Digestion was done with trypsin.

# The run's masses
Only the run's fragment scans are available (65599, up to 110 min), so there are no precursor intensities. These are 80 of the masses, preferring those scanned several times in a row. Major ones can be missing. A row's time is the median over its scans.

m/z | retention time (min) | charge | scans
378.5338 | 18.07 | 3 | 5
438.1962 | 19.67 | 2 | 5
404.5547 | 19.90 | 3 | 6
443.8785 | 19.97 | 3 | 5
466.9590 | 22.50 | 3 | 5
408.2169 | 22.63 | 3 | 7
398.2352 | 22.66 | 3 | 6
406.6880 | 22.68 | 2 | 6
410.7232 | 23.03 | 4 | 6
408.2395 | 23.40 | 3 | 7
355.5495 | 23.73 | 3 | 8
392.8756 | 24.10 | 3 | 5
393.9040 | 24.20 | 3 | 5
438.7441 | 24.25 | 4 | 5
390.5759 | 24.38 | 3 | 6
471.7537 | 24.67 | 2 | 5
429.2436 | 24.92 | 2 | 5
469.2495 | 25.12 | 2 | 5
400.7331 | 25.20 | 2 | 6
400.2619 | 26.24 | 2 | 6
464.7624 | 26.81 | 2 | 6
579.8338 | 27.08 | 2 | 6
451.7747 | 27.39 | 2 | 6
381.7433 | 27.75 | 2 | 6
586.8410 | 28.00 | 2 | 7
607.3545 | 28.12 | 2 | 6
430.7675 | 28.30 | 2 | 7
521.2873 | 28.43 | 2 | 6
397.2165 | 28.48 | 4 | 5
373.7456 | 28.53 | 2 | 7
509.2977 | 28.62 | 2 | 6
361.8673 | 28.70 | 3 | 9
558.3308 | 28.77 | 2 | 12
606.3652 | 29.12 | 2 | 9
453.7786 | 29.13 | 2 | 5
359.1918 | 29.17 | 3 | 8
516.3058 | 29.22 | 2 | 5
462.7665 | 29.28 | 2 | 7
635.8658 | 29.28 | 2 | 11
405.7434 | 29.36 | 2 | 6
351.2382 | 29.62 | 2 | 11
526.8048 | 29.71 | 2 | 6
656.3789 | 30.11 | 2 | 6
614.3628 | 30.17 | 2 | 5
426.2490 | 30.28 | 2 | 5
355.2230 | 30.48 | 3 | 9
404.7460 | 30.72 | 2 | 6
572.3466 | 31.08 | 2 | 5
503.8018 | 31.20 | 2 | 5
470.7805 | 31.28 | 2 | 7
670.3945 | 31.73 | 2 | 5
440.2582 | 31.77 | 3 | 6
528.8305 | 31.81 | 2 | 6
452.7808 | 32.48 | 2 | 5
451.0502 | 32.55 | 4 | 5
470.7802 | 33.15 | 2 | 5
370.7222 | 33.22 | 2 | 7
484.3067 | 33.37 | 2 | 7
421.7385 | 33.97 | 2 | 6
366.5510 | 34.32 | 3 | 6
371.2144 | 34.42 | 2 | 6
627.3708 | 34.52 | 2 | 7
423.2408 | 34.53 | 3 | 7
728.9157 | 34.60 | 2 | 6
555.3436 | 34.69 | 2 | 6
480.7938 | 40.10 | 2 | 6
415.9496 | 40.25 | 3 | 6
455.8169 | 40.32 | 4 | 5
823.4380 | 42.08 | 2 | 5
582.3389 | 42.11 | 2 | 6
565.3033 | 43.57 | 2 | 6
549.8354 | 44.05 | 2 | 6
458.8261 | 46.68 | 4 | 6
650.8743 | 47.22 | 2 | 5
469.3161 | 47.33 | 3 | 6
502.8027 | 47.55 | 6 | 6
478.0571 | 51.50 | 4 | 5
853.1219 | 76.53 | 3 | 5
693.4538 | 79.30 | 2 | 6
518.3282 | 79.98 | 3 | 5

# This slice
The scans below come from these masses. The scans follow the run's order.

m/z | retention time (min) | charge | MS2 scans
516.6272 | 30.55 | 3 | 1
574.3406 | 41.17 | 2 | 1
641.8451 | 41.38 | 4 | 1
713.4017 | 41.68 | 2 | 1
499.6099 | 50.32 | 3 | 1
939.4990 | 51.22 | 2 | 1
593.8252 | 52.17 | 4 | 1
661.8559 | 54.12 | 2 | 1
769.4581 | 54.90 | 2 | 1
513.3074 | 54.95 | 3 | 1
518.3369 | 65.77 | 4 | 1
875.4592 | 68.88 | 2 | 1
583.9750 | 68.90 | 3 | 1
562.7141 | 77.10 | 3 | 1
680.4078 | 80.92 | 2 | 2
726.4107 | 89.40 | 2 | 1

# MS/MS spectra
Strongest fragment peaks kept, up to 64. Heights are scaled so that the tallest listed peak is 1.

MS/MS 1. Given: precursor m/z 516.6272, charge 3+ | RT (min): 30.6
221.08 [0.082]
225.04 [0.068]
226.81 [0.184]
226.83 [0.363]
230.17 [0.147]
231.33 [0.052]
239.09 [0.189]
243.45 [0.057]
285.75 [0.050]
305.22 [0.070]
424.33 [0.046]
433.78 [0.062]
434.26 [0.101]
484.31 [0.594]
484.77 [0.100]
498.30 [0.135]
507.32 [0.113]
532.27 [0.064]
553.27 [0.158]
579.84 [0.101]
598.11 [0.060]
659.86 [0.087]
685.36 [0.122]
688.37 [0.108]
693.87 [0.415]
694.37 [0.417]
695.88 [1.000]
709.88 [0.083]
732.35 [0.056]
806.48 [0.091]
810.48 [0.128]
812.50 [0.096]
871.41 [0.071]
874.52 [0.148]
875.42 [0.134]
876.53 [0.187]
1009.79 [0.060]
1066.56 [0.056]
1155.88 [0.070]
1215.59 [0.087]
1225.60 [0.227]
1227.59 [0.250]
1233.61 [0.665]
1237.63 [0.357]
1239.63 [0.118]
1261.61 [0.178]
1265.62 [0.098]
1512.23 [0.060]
Peptide call: (tmtpro)-EK(tmtpro)EYQSR
Confidence: 45%
Peaks accounted for: 305.22 intact tag; 433.78 b2^2; 434.26 b1; 498.30 b3^2; 553.27 y4; 579.84 b4^2

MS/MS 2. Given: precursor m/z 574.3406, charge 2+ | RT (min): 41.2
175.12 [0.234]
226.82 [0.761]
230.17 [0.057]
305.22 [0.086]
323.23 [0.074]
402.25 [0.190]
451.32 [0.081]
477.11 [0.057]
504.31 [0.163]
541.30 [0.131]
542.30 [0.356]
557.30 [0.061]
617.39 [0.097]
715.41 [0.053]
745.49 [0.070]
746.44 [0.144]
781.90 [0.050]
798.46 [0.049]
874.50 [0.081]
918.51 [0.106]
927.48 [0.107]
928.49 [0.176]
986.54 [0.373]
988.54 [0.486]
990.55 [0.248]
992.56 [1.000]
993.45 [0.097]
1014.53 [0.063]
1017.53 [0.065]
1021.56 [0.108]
Peptide call: (tmtpro)-QALEQVR
Confidence: 85%
Peaks accounted for: 175.12 y1; 305.22 intact tag; 402.25 y3; 504.31 b2; 617.39 b3; 715.41 y6; 746.44 b4; 874.50 b5

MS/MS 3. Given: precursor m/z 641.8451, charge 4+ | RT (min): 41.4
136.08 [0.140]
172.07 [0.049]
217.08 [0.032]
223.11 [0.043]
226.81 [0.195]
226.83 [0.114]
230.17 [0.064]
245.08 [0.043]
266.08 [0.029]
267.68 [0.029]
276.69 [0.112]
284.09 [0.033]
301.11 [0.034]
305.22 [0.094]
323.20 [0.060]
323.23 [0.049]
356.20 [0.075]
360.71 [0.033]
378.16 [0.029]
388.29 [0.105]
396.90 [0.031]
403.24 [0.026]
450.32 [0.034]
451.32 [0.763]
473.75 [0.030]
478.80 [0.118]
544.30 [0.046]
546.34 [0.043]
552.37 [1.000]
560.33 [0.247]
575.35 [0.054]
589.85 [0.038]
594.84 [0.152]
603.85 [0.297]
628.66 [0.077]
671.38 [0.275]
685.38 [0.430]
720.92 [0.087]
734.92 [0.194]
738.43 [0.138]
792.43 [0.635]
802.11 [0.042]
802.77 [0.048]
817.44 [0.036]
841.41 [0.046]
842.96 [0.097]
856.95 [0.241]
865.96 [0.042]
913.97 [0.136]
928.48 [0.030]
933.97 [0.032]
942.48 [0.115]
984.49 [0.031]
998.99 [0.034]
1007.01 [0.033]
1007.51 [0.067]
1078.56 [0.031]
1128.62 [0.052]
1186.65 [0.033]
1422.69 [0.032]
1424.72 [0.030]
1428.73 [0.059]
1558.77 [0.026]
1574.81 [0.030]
Peptide call: AQRPAK(tmtpro)YSYVDENGETK(tmtpro)
Confidence: 99%
Peaks accounted for: 136.08 imm. Y; 172.07 internal NG; 217.08 internal DE-CO; 245.08 internal DE; 267.68 y2-H2O^2; 276.69 y2^2; 301.11 internal ENG; 305.22 intact tag; 356.20 b3; 360.71 y4-H2O^2; 378.16 internal YVD; 451.32 y1; 478.80 b6^2; 552.37 y2; 560.33 b7^2; 594.84 b8-H2O^2; 603.85 b8^2; 628.66 b14^3; 685.38 b9^2; 734.92 b10^2; 738.43 y4; 792.43 b11^2; 856.95 b12^2; 913.97 b13^2; 933.97 b14-NH3^2; 942.48 b14^2; 1007.01 b15^2; 1007.51 b15^2 M+1

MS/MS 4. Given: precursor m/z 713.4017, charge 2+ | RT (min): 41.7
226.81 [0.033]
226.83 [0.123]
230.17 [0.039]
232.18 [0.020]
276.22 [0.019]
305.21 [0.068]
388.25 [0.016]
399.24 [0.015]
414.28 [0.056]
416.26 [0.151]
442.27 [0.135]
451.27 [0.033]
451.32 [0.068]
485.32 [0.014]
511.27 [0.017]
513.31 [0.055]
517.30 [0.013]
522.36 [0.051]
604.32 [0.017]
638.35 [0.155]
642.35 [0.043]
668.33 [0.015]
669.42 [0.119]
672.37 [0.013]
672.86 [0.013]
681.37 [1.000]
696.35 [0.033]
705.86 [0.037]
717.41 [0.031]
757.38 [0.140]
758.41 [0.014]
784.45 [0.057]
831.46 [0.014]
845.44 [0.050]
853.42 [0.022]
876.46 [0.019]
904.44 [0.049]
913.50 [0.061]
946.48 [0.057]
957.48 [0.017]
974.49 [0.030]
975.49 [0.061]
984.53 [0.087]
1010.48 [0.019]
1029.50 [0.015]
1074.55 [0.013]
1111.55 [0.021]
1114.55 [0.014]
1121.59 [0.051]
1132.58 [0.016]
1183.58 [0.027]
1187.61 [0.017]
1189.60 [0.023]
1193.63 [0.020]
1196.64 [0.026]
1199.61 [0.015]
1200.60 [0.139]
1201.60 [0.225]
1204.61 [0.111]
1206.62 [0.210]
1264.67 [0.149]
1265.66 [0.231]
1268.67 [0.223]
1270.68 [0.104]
Peptide call: (tmtpro)-HAEDFAK(tmtpro)
Confidence: 99%
Peaks accounted for: 305.21 intact tag; 414.28 a1; 442.27 b1; 451.32 y1; 485.32 a2; 513.31 b2; 522.36 y2; 642.35 b3; 669.42 y3; 757.38 b4; 784.45 y4; 876.46 a5; 904.44 b5; 913.50 y5; 957.48 b6-H2O; 975.49 b6; 984.53 y6

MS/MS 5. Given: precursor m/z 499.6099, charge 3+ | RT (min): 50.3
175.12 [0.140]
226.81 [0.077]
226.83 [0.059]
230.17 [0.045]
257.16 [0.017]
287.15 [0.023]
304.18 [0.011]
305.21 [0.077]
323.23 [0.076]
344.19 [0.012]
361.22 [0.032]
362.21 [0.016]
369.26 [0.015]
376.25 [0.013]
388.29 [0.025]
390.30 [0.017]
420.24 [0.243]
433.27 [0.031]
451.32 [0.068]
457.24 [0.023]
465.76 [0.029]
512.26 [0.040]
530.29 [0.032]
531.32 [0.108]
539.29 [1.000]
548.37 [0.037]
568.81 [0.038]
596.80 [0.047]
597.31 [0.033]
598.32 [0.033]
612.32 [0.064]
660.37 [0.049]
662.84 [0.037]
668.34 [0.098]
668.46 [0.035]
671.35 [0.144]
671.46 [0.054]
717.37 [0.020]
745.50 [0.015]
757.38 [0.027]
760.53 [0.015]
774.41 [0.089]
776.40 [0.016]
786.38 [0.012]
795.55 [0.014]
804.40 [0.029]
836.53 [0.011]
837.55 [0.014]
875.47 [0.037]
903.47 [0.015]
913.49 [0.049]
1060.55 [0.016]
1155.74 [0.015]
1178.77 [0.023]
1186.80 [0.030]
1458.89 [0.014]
Peptide call: (tmtpro)-N(deam)FRNEGISVR
Confidence: 99%
Peaks accounted for: 175.12 y1; 257.16 y2-NH3; 304.18 internal FR; 305.21 intact tag; 344.19 y3-NH3; 361.22 y3; 362.21 b3^2; 420.24 b1; 457.24 y8-NH3^2; 465.76 y8^2; 512.26 b6^2; 530.29 y9-H2O^2; 531.32 y5; 539.29 y9^2; 568.81 b7^2; 612.32 b8^2; 660.37 y6; 757.38 y7-NH3; 774.41 y7; 913.49 y8-NH3; 1060.55 y9-NH3

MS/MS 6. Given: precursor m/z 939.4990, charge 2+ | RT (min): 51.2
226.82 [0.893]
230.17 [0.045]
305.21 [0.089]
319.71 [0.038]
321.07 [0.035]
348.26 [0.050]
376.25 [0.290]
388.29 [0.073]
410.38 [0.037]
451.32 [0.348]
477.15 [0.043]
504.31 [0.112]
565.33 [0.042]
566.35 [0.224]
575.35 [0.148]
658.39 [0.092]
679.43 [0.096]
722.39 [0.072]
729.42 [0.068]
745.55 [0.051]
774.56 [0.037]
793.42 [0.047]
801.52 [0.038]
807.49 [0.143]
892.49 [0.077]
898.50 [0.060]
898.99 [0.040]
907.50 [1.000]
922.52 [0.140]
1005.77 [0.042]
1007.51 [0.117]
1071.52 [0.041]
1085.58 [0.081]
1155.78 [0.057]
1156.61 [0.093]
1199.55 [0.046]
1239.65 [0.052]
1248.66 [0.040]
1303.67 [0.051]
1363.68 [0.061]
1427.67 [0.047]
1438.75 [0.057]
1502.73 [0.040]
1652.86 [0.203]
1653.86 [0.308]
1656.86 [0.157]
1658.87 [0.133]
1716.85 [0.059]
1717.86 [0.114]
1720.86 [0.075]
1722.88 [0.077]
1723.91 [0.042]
Peptide call: (tmtpro)-AQAM(ox)AYDQIDK(tmtpro)
Confidence: 98%
Peaks accounted for: 305.21 intact tag; 348.26 a1; 376.25 b1; 451.32 y1; 504.31 b2; 566.35 y2; 575.35 b3; 658.39 b4-CH4SO; 679.43 y3; 722.39 b4; 729.42 b5-CH4SO; 793.42 b5; 807.49 y4; 892.49 b6-CH4SO; 907.50 p-CH4SO^2; 922.52 y5; 1007.51 b7-CH4SO; 1071.52 b7; 1085.58 y6; 1156.61 y7; 1239.65 y8-CH4SO; 1248.66 b9-CH4SO; 1363.68 b10-CH4SO; 1427.67 b10; 1438.75 y10-CH4SO; 1502.73 y10

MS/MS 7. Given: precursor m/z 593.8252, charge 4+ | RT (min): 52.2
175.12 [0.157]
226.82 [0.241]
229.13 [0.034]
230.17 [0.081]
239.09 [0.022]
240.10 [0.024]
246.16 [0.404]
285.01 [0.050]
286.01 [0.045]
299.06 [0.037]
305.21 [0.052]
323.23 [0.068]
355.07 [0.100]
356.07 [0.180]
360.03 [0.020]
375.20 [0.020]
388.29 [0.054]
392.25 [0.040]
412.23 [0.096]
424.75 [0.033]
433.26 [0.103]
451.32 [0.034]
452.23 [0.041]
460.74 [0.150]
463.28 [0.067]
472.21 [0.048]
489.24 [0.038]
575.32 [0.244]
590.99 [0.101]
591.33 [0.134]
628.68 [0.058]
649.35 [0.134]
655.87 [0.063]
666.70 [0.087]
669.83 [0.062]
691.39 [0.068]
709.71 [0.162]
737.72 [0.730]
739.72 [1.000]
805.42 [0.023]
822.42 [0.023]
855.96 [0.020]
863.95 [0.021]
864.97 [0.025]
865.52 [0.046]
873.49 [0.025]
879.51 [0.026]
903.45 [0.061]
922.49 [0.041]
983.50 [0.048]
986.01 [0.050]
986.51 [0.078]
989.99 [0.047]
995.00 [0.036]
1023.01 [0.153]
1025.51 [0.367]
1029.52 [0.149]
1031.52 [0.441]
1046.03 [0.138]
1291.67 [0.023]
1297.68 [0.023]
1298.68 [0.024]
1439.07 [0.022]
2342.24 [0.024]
Peptide call: (tmtpro)-SAADRDAAFEK(tmtpro)INEAR
Confidence: 99%
Peaks accounted for: 175.12 y1; 229.13 y2-NH3; 246.16 y2; 305.21 intact tag; 375.20 y3; 392.25 b1; 452.23 b6-NH3^2; 460.74 b6^2; 463.28 b2; 472.21 y4-NH3; 489.24 y4; 575.32 y12^3; 590.99 b11^3; 591.33 b11^3 M+1; 628.68 b12^3; 649.35 b4; 655.87 y8^2; 666.70 b13^3; 669.83 b10^2; 691.39 y9^2; 709.71 b14^3; 903.45 b6-NH3

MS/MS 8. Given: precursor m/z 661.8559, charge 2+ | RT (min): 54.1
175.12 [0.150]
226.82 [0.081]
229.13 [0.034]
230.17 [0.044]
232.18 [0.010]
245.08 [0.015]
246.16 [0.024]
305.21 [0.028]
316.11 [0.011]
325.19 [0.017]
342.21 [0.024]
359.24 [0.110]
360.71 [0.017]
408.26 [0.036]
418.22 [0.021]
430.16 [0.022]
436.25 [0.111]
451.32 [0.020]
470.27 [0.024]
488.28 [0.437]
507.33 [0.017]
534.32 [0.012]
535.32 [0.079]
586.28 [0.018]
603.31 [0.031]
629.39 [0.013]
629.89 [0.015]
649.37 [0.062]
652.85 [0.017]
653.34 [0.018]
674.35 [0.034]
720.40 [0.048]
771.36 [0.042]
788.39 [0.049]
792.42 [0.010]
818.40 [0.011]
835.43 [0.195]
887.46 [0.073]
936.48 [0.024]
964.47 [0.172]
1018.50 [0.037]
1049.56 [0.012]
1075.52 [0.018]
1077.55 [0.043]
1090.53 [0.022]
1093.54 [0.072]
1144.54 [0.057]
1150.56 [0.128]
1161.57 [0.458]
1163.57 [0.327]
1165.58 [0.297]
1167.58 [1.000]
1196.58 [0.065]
Peptide call: (tmtpro)-MVNADELAR
Confidence: 99%
Peaks accounted for: 175.12 y1; 229.13 y2-NH3; 246.16 y2; 305.21 intact tag; 316.11 internal ADE; 342.21 y3-NH3; 359.24 y3; 408.26 a1; 430.16 internal NADE; 436.25 b1; 470.27 y4-H2O; 488.28 y4; 507.33 a2; 535.32 b2; 586.28 y5-NH3; 603.31 y5; 649.37 b3; 652.85 p-H2O^2; 653.34 p-NH3^2; 674.35 y6; 720.40 b4; 771.36 y7-NH3; 788.39 y7; 818.40 b5-NH3; 835.43 b5; 887.46 y8; 936.48 a6; 964.47 b6; 1049.56 a7; 1077.55 b7

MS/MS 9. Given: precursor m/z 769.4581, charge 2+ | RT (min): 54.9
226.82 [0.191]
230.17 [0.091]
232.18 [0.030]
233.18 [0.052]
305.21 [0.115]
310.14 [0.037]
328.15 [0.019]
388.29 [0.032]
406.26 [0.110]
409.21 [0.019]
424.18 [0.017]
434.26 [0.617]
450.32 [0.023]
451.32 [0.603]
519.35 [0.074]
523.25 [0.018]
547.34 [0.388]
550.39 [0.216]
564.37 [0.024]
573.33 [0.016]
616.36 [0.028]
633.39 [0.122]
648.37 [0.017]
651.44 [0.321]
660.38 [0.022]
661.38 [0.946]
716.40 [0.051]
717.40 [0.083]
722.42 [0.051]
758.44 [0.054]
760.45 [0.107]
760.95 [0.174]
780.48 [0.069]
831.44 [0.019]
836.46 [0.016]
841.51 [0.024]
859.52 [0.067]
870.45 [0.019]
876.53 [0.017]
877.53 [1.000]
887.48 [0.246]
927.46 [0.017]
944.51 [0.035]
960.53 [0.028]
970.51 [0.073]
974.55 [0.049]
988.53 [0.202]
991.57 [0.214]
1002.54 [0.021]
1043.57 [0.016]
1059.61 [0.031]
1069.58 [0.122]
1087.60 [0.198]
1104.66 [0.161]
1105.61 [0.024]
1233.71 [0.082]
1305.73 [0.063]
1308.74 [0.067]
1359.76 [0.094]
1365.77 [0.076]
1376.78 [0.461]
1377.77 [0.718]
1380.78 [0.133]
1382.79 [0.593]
Peptide call: (tmtpro)-ELNPETVK(tmtpro)
Confidence: 99%
Peaks accounted for: 305.21 intact tag; 310.14 internal PET-H2O; 328.15 internal PET; 406.26 a1; 434.26 b1; 451.32 y1; 519.35 a2; 547.34 b2; 550.39 y2; 633.39 a3; 651.44 y3; 661.38 b3; 758.44 b4; 760.45 p-H2O^2; 760.95 p-NH3^2; 780.48 y4; 859.52 y5-H2O; 870.45 b5-NH3; 877.53 y5; 887.48 b5; 960.53 a6; 970.51 b6-H2O; 974.55 y6-NH3; 988.53 b6; 991.57 y6; 1059.61 a7; 1069.58 b7-H2O; 1087.60 b7; 1104.66 y7

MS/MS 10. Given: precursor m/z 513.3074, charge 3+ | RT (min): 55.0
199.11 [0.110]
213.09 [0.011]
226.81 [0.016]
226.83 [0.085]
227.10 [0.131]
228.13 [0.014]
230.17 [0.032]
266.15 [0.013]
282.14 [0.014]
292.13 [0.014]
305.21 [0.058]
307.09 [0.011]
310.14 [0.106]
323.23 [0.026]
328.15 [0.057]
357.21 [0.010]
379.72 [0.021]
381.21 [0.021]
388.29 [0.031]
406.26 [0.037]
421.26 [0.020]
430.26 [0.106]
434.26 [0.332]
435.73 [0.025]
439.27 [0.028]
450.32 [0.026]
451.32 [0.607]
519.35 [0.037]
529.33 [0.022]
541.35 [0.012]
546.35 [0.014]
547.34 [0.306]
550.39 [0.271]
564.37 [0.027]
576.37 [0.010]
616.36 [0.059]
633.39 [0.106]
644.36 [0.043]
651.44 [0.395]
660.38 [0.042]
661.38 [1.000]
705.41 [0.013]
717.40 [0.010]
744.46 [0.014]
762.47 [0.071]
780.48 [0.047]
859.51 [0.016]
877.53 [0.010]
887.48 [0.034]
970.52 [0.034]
The same neutral mass as scan 9, at another charge and at about the same time. Shared peaks include scan 9's b2, b3, b5, y1, y2, y3, y4 and y5.
Peptide call: (tmtpro)-ELNPETVK(tmtpro)
Confidence: 99%
Peaks accounted for: 199.11 internal PE-CO; 227.10 internal PE; 228.13 internal LN; 305.21 intact tag; 310.14 internal PET-H2O; 328.15 internal PET; 406.26 a1; 430.26 y5-H2O^2; 434.26 b1; 439.27 y5^2; 451.32 y1; 519.35 a2; 529.33 b2-H2O; 547.34 b2; 550.39 y2; 633.39 a3; 644.36 b3-NH3; 651.44 y3; 661.38 b3; 762.47 y4-H2O; 780.48 y4; 859.51 y5-H2O; 877.53 y5; 887.48 b5; 970.52 b6-H2O

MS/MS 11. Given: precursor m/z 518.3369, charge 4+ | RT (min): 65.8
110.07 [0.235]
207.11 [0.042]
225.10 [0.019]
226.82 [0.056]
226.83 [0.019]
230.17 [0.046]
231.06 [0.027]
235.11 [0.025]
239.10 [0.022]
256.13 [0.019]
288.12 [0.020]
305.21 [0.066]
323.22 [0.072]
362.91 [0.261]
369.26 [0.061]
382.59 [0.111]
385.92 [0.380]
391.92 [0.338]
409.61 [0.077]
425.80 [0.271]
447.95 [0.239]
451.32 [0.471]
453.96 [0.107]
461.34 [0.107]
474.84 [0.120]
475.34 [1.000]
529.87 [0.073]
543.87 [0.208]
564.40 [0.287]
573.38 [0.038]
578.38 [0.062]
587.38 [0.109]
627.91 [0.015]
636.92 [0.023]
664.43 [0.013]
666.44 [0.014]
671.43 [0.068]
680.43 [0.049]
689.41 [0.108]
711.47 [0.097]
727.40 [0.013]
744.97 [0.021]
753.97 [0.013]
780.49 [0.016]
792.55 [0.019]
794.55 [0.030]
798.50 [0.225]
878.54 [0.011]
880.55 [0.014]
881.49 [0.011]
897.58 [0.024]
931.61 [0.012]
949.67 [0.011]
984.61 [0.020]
Peptide call: (tmtpro)-K(tmtpro)LVHSVSFLK(tmtpro)
Confidence: 99%
Peaks accounted for: 110.07 imm. H; 207.11 internal SF-CO; 225.10 internal HS; 235.11 internal SF; 305.21 intact tag; 362.91 b4^3; 369.26 b1^2; 391.92 b5^3; 425.80 b2^2; 451.32 y1; 453.96 b7^3; 475.34 b3^2; 543.87 b4^2; 564.40 y2; 578.38 b5-H2O^2; 587.38 b5^2; 627.91 b6-H2O^2; 636.92 b6^2; 671.43 b7-H2O^2; 680.43 b7^2; 711.47 y3; 744.97 b8-H2O^2; 753.97 b8^2; 780.49 y4-H2O; 798.50 y4; 880.55 y5-NH3; 897.58 y5; 949.67 b3; 984.61 y6

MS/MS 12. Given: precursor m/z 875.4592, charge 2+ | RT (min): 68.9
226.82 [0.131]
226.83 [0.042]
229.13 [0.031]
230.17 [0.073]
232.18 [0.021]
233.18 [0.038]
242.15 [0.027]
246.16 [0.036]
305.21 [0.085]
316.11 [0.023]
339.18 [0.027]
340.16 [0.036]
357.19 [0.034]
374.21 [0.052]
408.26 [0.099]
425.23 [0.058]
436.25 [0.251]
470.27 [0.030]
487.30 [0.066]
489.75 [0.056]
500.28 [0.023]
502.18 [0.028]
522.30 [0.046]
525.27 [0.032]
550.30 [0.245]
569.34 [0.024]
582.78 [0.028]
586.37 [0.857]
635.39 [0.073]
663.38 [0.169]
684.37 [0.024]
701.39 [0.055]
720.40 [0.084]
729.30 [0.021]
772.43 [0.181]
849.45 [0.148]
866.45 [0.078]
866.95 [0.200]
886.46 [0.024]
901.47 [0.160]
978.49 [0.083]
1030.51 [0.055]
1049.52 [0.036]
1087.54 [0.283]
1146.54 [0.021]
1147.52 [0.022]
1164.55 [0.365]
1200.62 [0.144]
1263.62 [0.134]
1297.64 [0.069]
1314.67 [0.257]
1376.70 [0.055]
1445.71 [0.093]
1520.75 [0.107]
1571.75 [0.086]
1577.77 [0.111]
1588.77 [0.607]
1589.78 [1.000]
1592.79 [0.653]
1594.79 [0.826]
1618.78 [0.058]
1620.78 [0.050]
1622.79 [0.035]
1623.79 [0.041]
Peptide call: (tmtpro)-MNLGEEADVLQAR
Confidence: 99%
Peaks accounted for: 229.13 y2-NH3; 242.15 internal LQ; 246.16 y2; 305.21 intact tag; 316.11 internal GEE; 357.19 y3-NH3; 374.21 y3; 408.26 a1; 436.25 b1; 470.27 y4-NH3; 487.30 y4; 522.30 a2; 550.30 b2; 569.34 y5-NH3; 586.37 y5; 635.39 a3; 663.38 b3; 684.37 y6-NH3; 701.39 y6; 720.40 b4; 772.43 y7; 849.45 b5; 866.45 p-H2O^2; 866.95 p-NH3^2; 901.47 y8; 978.49 b6; 1030.51 y9; 1049.52 b7; 1087.54 y10; 1146.54 b8-H2O; 1147.52 b8-NH3; 1164.55 b8; 1200.62 y11; 1263.62 b9; 1297.64 y12-NH3; 1314.67 y12; 1376.70 b10

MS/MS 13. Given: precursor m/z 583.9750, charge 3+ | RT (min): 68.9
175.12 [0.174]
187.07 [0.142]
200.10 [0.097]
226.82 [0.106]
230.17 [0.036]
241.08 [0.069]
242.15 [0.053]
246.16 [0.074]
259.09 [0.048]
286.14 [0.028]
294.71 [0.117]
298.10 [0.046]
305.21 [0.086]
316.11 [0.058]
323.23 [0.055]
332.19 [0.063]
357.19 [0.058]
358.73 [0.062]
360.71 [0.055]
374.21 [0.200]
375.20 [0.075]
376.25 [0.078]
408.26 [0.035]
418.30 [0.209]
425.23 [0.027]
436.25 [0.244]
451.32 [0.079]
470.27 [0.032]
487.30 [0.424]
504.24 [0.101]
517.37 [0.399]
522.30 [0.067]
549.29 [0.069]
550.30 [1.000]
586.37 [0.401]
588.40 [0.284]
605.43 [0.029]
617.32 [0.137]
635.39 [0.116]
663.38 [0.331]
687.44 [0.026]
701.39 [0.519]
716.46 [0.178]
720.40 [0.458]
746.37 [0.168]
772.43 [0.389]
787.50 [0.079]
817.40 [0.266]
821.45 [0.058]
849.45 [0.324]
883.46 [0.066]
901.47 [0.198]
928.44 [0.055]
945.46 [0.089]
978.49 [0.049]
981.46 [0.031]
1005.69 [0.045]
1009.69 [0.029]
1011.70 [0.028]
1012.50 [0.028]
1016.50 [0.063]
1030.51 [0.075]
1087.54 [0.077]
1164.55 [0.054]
Same neutral mass as scan 12, in a different charge state and at about the same time. The peaks in common include scan 12's y3, y4, y5, y6, y7, y8, y9 and y10.
Peptide call: (tmtpro)-MNLGEEADVLQAR
Confidence: 99%
Peaks accounted for: 175.12 y1; 187.07 internal GE; 200.10 internal QA; 241.08 internal EE-H2O; 242.15 internal LQ; 246.16 y2; 259.09 internal EE; 286.14 internal ADV; 298.10 internal GEE-H2O; 305.21 intact tag; 316.11 internal GEE; 357.19 y3-NH3; 374.21 y3; 408.26 a1; 436.25 b1; 470.27 y4-NH3; 487.30 y4; 522.30 a2; 550.30 b2; 586.37 y5; 635.39 a3; 663.38 b3; 701.39 y6; 720.40 b4; 772.43 y7; 821.45 a5; 849.45 b5; 883.46 y8-H2O; 901.47 y8; 978.49 b6; 1012.50 y9-H2O; 1030.51 y9; 1087.54 y10; 1164.55 b8

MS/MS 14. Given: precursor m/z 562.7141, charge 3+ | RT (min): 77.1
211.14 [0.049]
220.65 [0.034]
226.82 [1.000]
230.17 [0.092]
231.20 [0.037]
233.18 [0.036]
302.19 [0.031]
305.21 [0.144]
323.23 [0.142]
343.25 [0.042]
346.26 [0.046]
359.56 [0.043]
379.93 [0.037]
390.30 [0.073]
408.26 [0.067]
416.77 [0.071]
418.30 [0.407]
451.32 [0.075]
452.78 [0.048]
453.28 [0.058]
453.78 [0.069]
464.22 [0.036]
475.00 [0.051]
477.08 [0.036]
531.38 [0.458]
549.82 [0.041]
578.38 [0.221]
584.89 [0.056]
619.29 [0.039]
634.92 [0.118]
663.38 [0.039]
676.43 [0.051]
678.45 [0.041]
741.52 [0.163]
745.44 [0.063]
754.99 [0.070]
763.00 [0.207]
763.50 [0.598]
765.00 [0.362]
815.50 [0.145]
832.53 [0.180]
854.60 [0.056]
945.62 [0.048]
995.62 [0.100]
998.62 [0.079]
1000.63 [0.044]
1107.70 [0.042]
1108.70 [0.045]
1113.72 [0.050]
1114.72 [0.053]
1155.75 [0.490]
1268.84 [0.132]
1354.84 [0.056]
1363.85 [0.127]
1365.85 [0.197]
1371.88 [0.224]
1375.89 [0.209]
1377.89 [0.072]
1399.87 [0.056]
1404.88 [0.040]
Peptide call: (tmtpro)-ILPLLPQK(tmtpro)R
Confidence: 60%
Peaks accounted for: 305.21 intact tag; 390.30 a1; 408.26 y4-NH3^2; 416.77 y4^2; 418.30 b1; 531.38 b2; 578.38 y7^2; 634.92 y8^2; 741.52 b4; 815.50 y4-NH3; 832.53 y4; 854.60 b5; 945.62 y5; 1155.75 y7; 1268.84 y8

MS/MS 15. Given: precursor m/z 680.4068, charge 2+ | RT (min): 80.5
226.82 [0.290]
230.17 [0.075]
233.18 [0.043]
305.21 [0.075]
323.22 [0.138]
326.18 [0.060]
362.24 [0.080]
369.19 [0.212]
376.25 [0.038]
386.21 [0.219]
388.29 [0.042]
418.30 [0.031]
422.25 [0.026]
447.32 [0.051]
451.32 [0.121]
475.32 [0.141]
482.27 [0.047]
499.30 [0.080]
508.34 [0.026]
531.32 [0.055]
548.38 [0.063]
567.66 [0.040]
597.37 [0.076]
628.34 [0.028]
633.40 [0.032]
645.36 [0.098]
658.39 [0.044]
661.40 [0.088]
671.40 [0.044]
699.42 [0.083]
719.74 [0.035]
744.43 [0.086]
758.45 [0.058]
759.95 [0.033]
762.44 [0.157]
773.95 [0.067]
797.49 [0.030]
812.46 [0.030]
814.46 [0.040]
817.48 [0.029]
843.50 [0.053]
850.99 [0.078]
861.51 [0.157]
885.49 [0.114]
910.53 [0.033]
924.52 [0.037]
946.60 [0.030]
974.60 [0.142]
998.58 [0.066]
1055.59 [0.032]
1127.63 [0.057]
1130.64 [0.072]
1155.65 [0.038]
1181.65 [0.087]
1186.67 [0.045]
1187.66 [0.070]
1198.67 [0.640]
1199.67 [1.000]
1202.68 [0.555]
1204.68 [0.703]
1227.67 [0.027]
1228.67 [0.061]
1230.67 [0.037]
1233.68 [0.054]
Peptide call: (tmtpro)-GLWTVLPGGR
Confidence: 99%
Peaks accounted for: 305.21 intact tag; 362.24 b1; 369.19 y4-NH3; 386.21 y4; 447.32 a2; 475.32 b2; 482.27 y5-NH3; 499.30 y5; 633.40 a3; 661.40 b3; 671.40 p-H2O^2; 699.42 y7; 744.43 b4-H2O; 762.44 b4; 843.50 b5-H2O; 861.51 b5; 885.49 y8; 946.60 a6; 974.60 b6; 998.58 y9

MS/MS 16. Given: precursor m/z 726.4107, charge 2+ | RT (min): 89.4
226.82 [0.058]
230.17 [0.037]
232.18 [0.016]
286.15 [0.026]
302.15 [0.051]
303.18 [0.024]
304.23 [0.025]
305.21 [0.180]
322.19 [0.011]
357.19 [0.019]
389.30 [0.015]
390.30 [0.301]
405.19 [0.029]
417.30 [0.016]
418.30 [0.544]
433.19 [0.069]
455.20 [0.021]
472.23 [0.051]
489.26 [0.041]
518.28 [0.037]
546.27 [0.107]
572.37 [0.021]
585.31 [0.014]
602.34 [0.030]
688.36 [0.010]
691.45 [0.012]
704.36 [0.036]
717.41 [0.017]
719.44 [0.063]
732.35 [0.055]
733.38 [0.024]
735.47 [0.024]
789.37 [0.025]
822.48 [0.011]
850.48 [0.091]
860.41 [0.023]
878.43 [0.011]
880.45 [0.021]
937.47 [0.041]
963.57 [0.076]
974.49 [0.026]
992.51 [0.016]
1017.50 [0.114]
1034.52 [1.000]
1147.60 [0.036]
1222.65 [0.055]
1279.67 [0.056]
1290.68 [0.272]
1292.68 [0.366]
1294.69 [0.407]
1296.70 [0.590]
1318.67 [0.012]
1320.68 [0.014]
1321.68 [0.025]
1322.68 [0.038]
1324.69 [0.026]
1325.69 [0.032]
Peptide call: (tmtpro)-IPGFMLWGAR
Confidence: 99%
Peaks accounted for: 286.15 y3-NH3; 302.15 internal PGF; 303.18 y3; 305.21 intact tag; 357.19 internal LWG; 390.30 a1; 418.30 b1; 433.19 internal PGFM; 472.23 y4-NH3; 489.26 y4; 546.27 internal PGFML; 572.37 b3; 585.31 y5-NH3; 602.34 y5; 691.45 a4; 717.41 p-H2O^2; 719.44 b4; 732.35 internal PGFMLW; 733.38 y6; 822.48 a5; 850.48 b5; 880.45 y7; 937.47 y8; 963.57 b6; 1017.50 y9-NH3; 1034.52 y9

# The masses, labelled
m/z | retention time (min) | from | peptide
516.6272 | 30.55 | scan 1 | (tmtpro)-EK(tmtpro)EYQSR (only a guess)
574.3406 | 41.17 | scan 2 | (tmtpro)-QALEQVR
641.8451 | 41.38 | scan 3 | AQRPAK(tmtpro)YSYVDENGETK(tmtpro)
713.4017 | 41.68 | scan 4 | (tmtpro)-HAEDFAK(tmtpro)
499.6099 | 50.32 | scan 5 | (tmtpro)-N(deam)FRNEGISVR
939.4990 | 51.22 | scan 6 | (tmtpro)-AQAM(ox)AYDQIDK(tmtpro)
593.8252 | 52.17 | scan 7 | (tmtpro)-SAADRDAAFEK(tmtpro)INEAR
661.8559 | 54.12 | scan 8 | (tmtpro)-MVNADELAR
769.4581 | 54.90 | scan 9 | (tmtpro)-ELNPETVK(tmtpro)
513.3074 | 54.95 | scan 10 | (tmtpro)-ELNPETVK(tmtpro)
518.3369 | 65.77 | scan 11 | (tmtpro)-K(tmtpro)LVHSVSFLK(tmtpro)
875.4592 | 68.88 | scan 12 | (tmtpro)-MNLGEEADVLQAR
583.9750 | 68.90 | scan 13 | (tmtpro)-MNLGEEADVLQAR
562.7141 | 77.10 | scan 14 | (tmtpro)-ILPLLPQK(tmtpro)R (uncertain)
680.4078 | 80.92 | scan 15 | (tmtpro)-GLWTVLPGGR
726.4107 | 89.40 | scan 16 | (tmtpro)-IPGFMLWGAR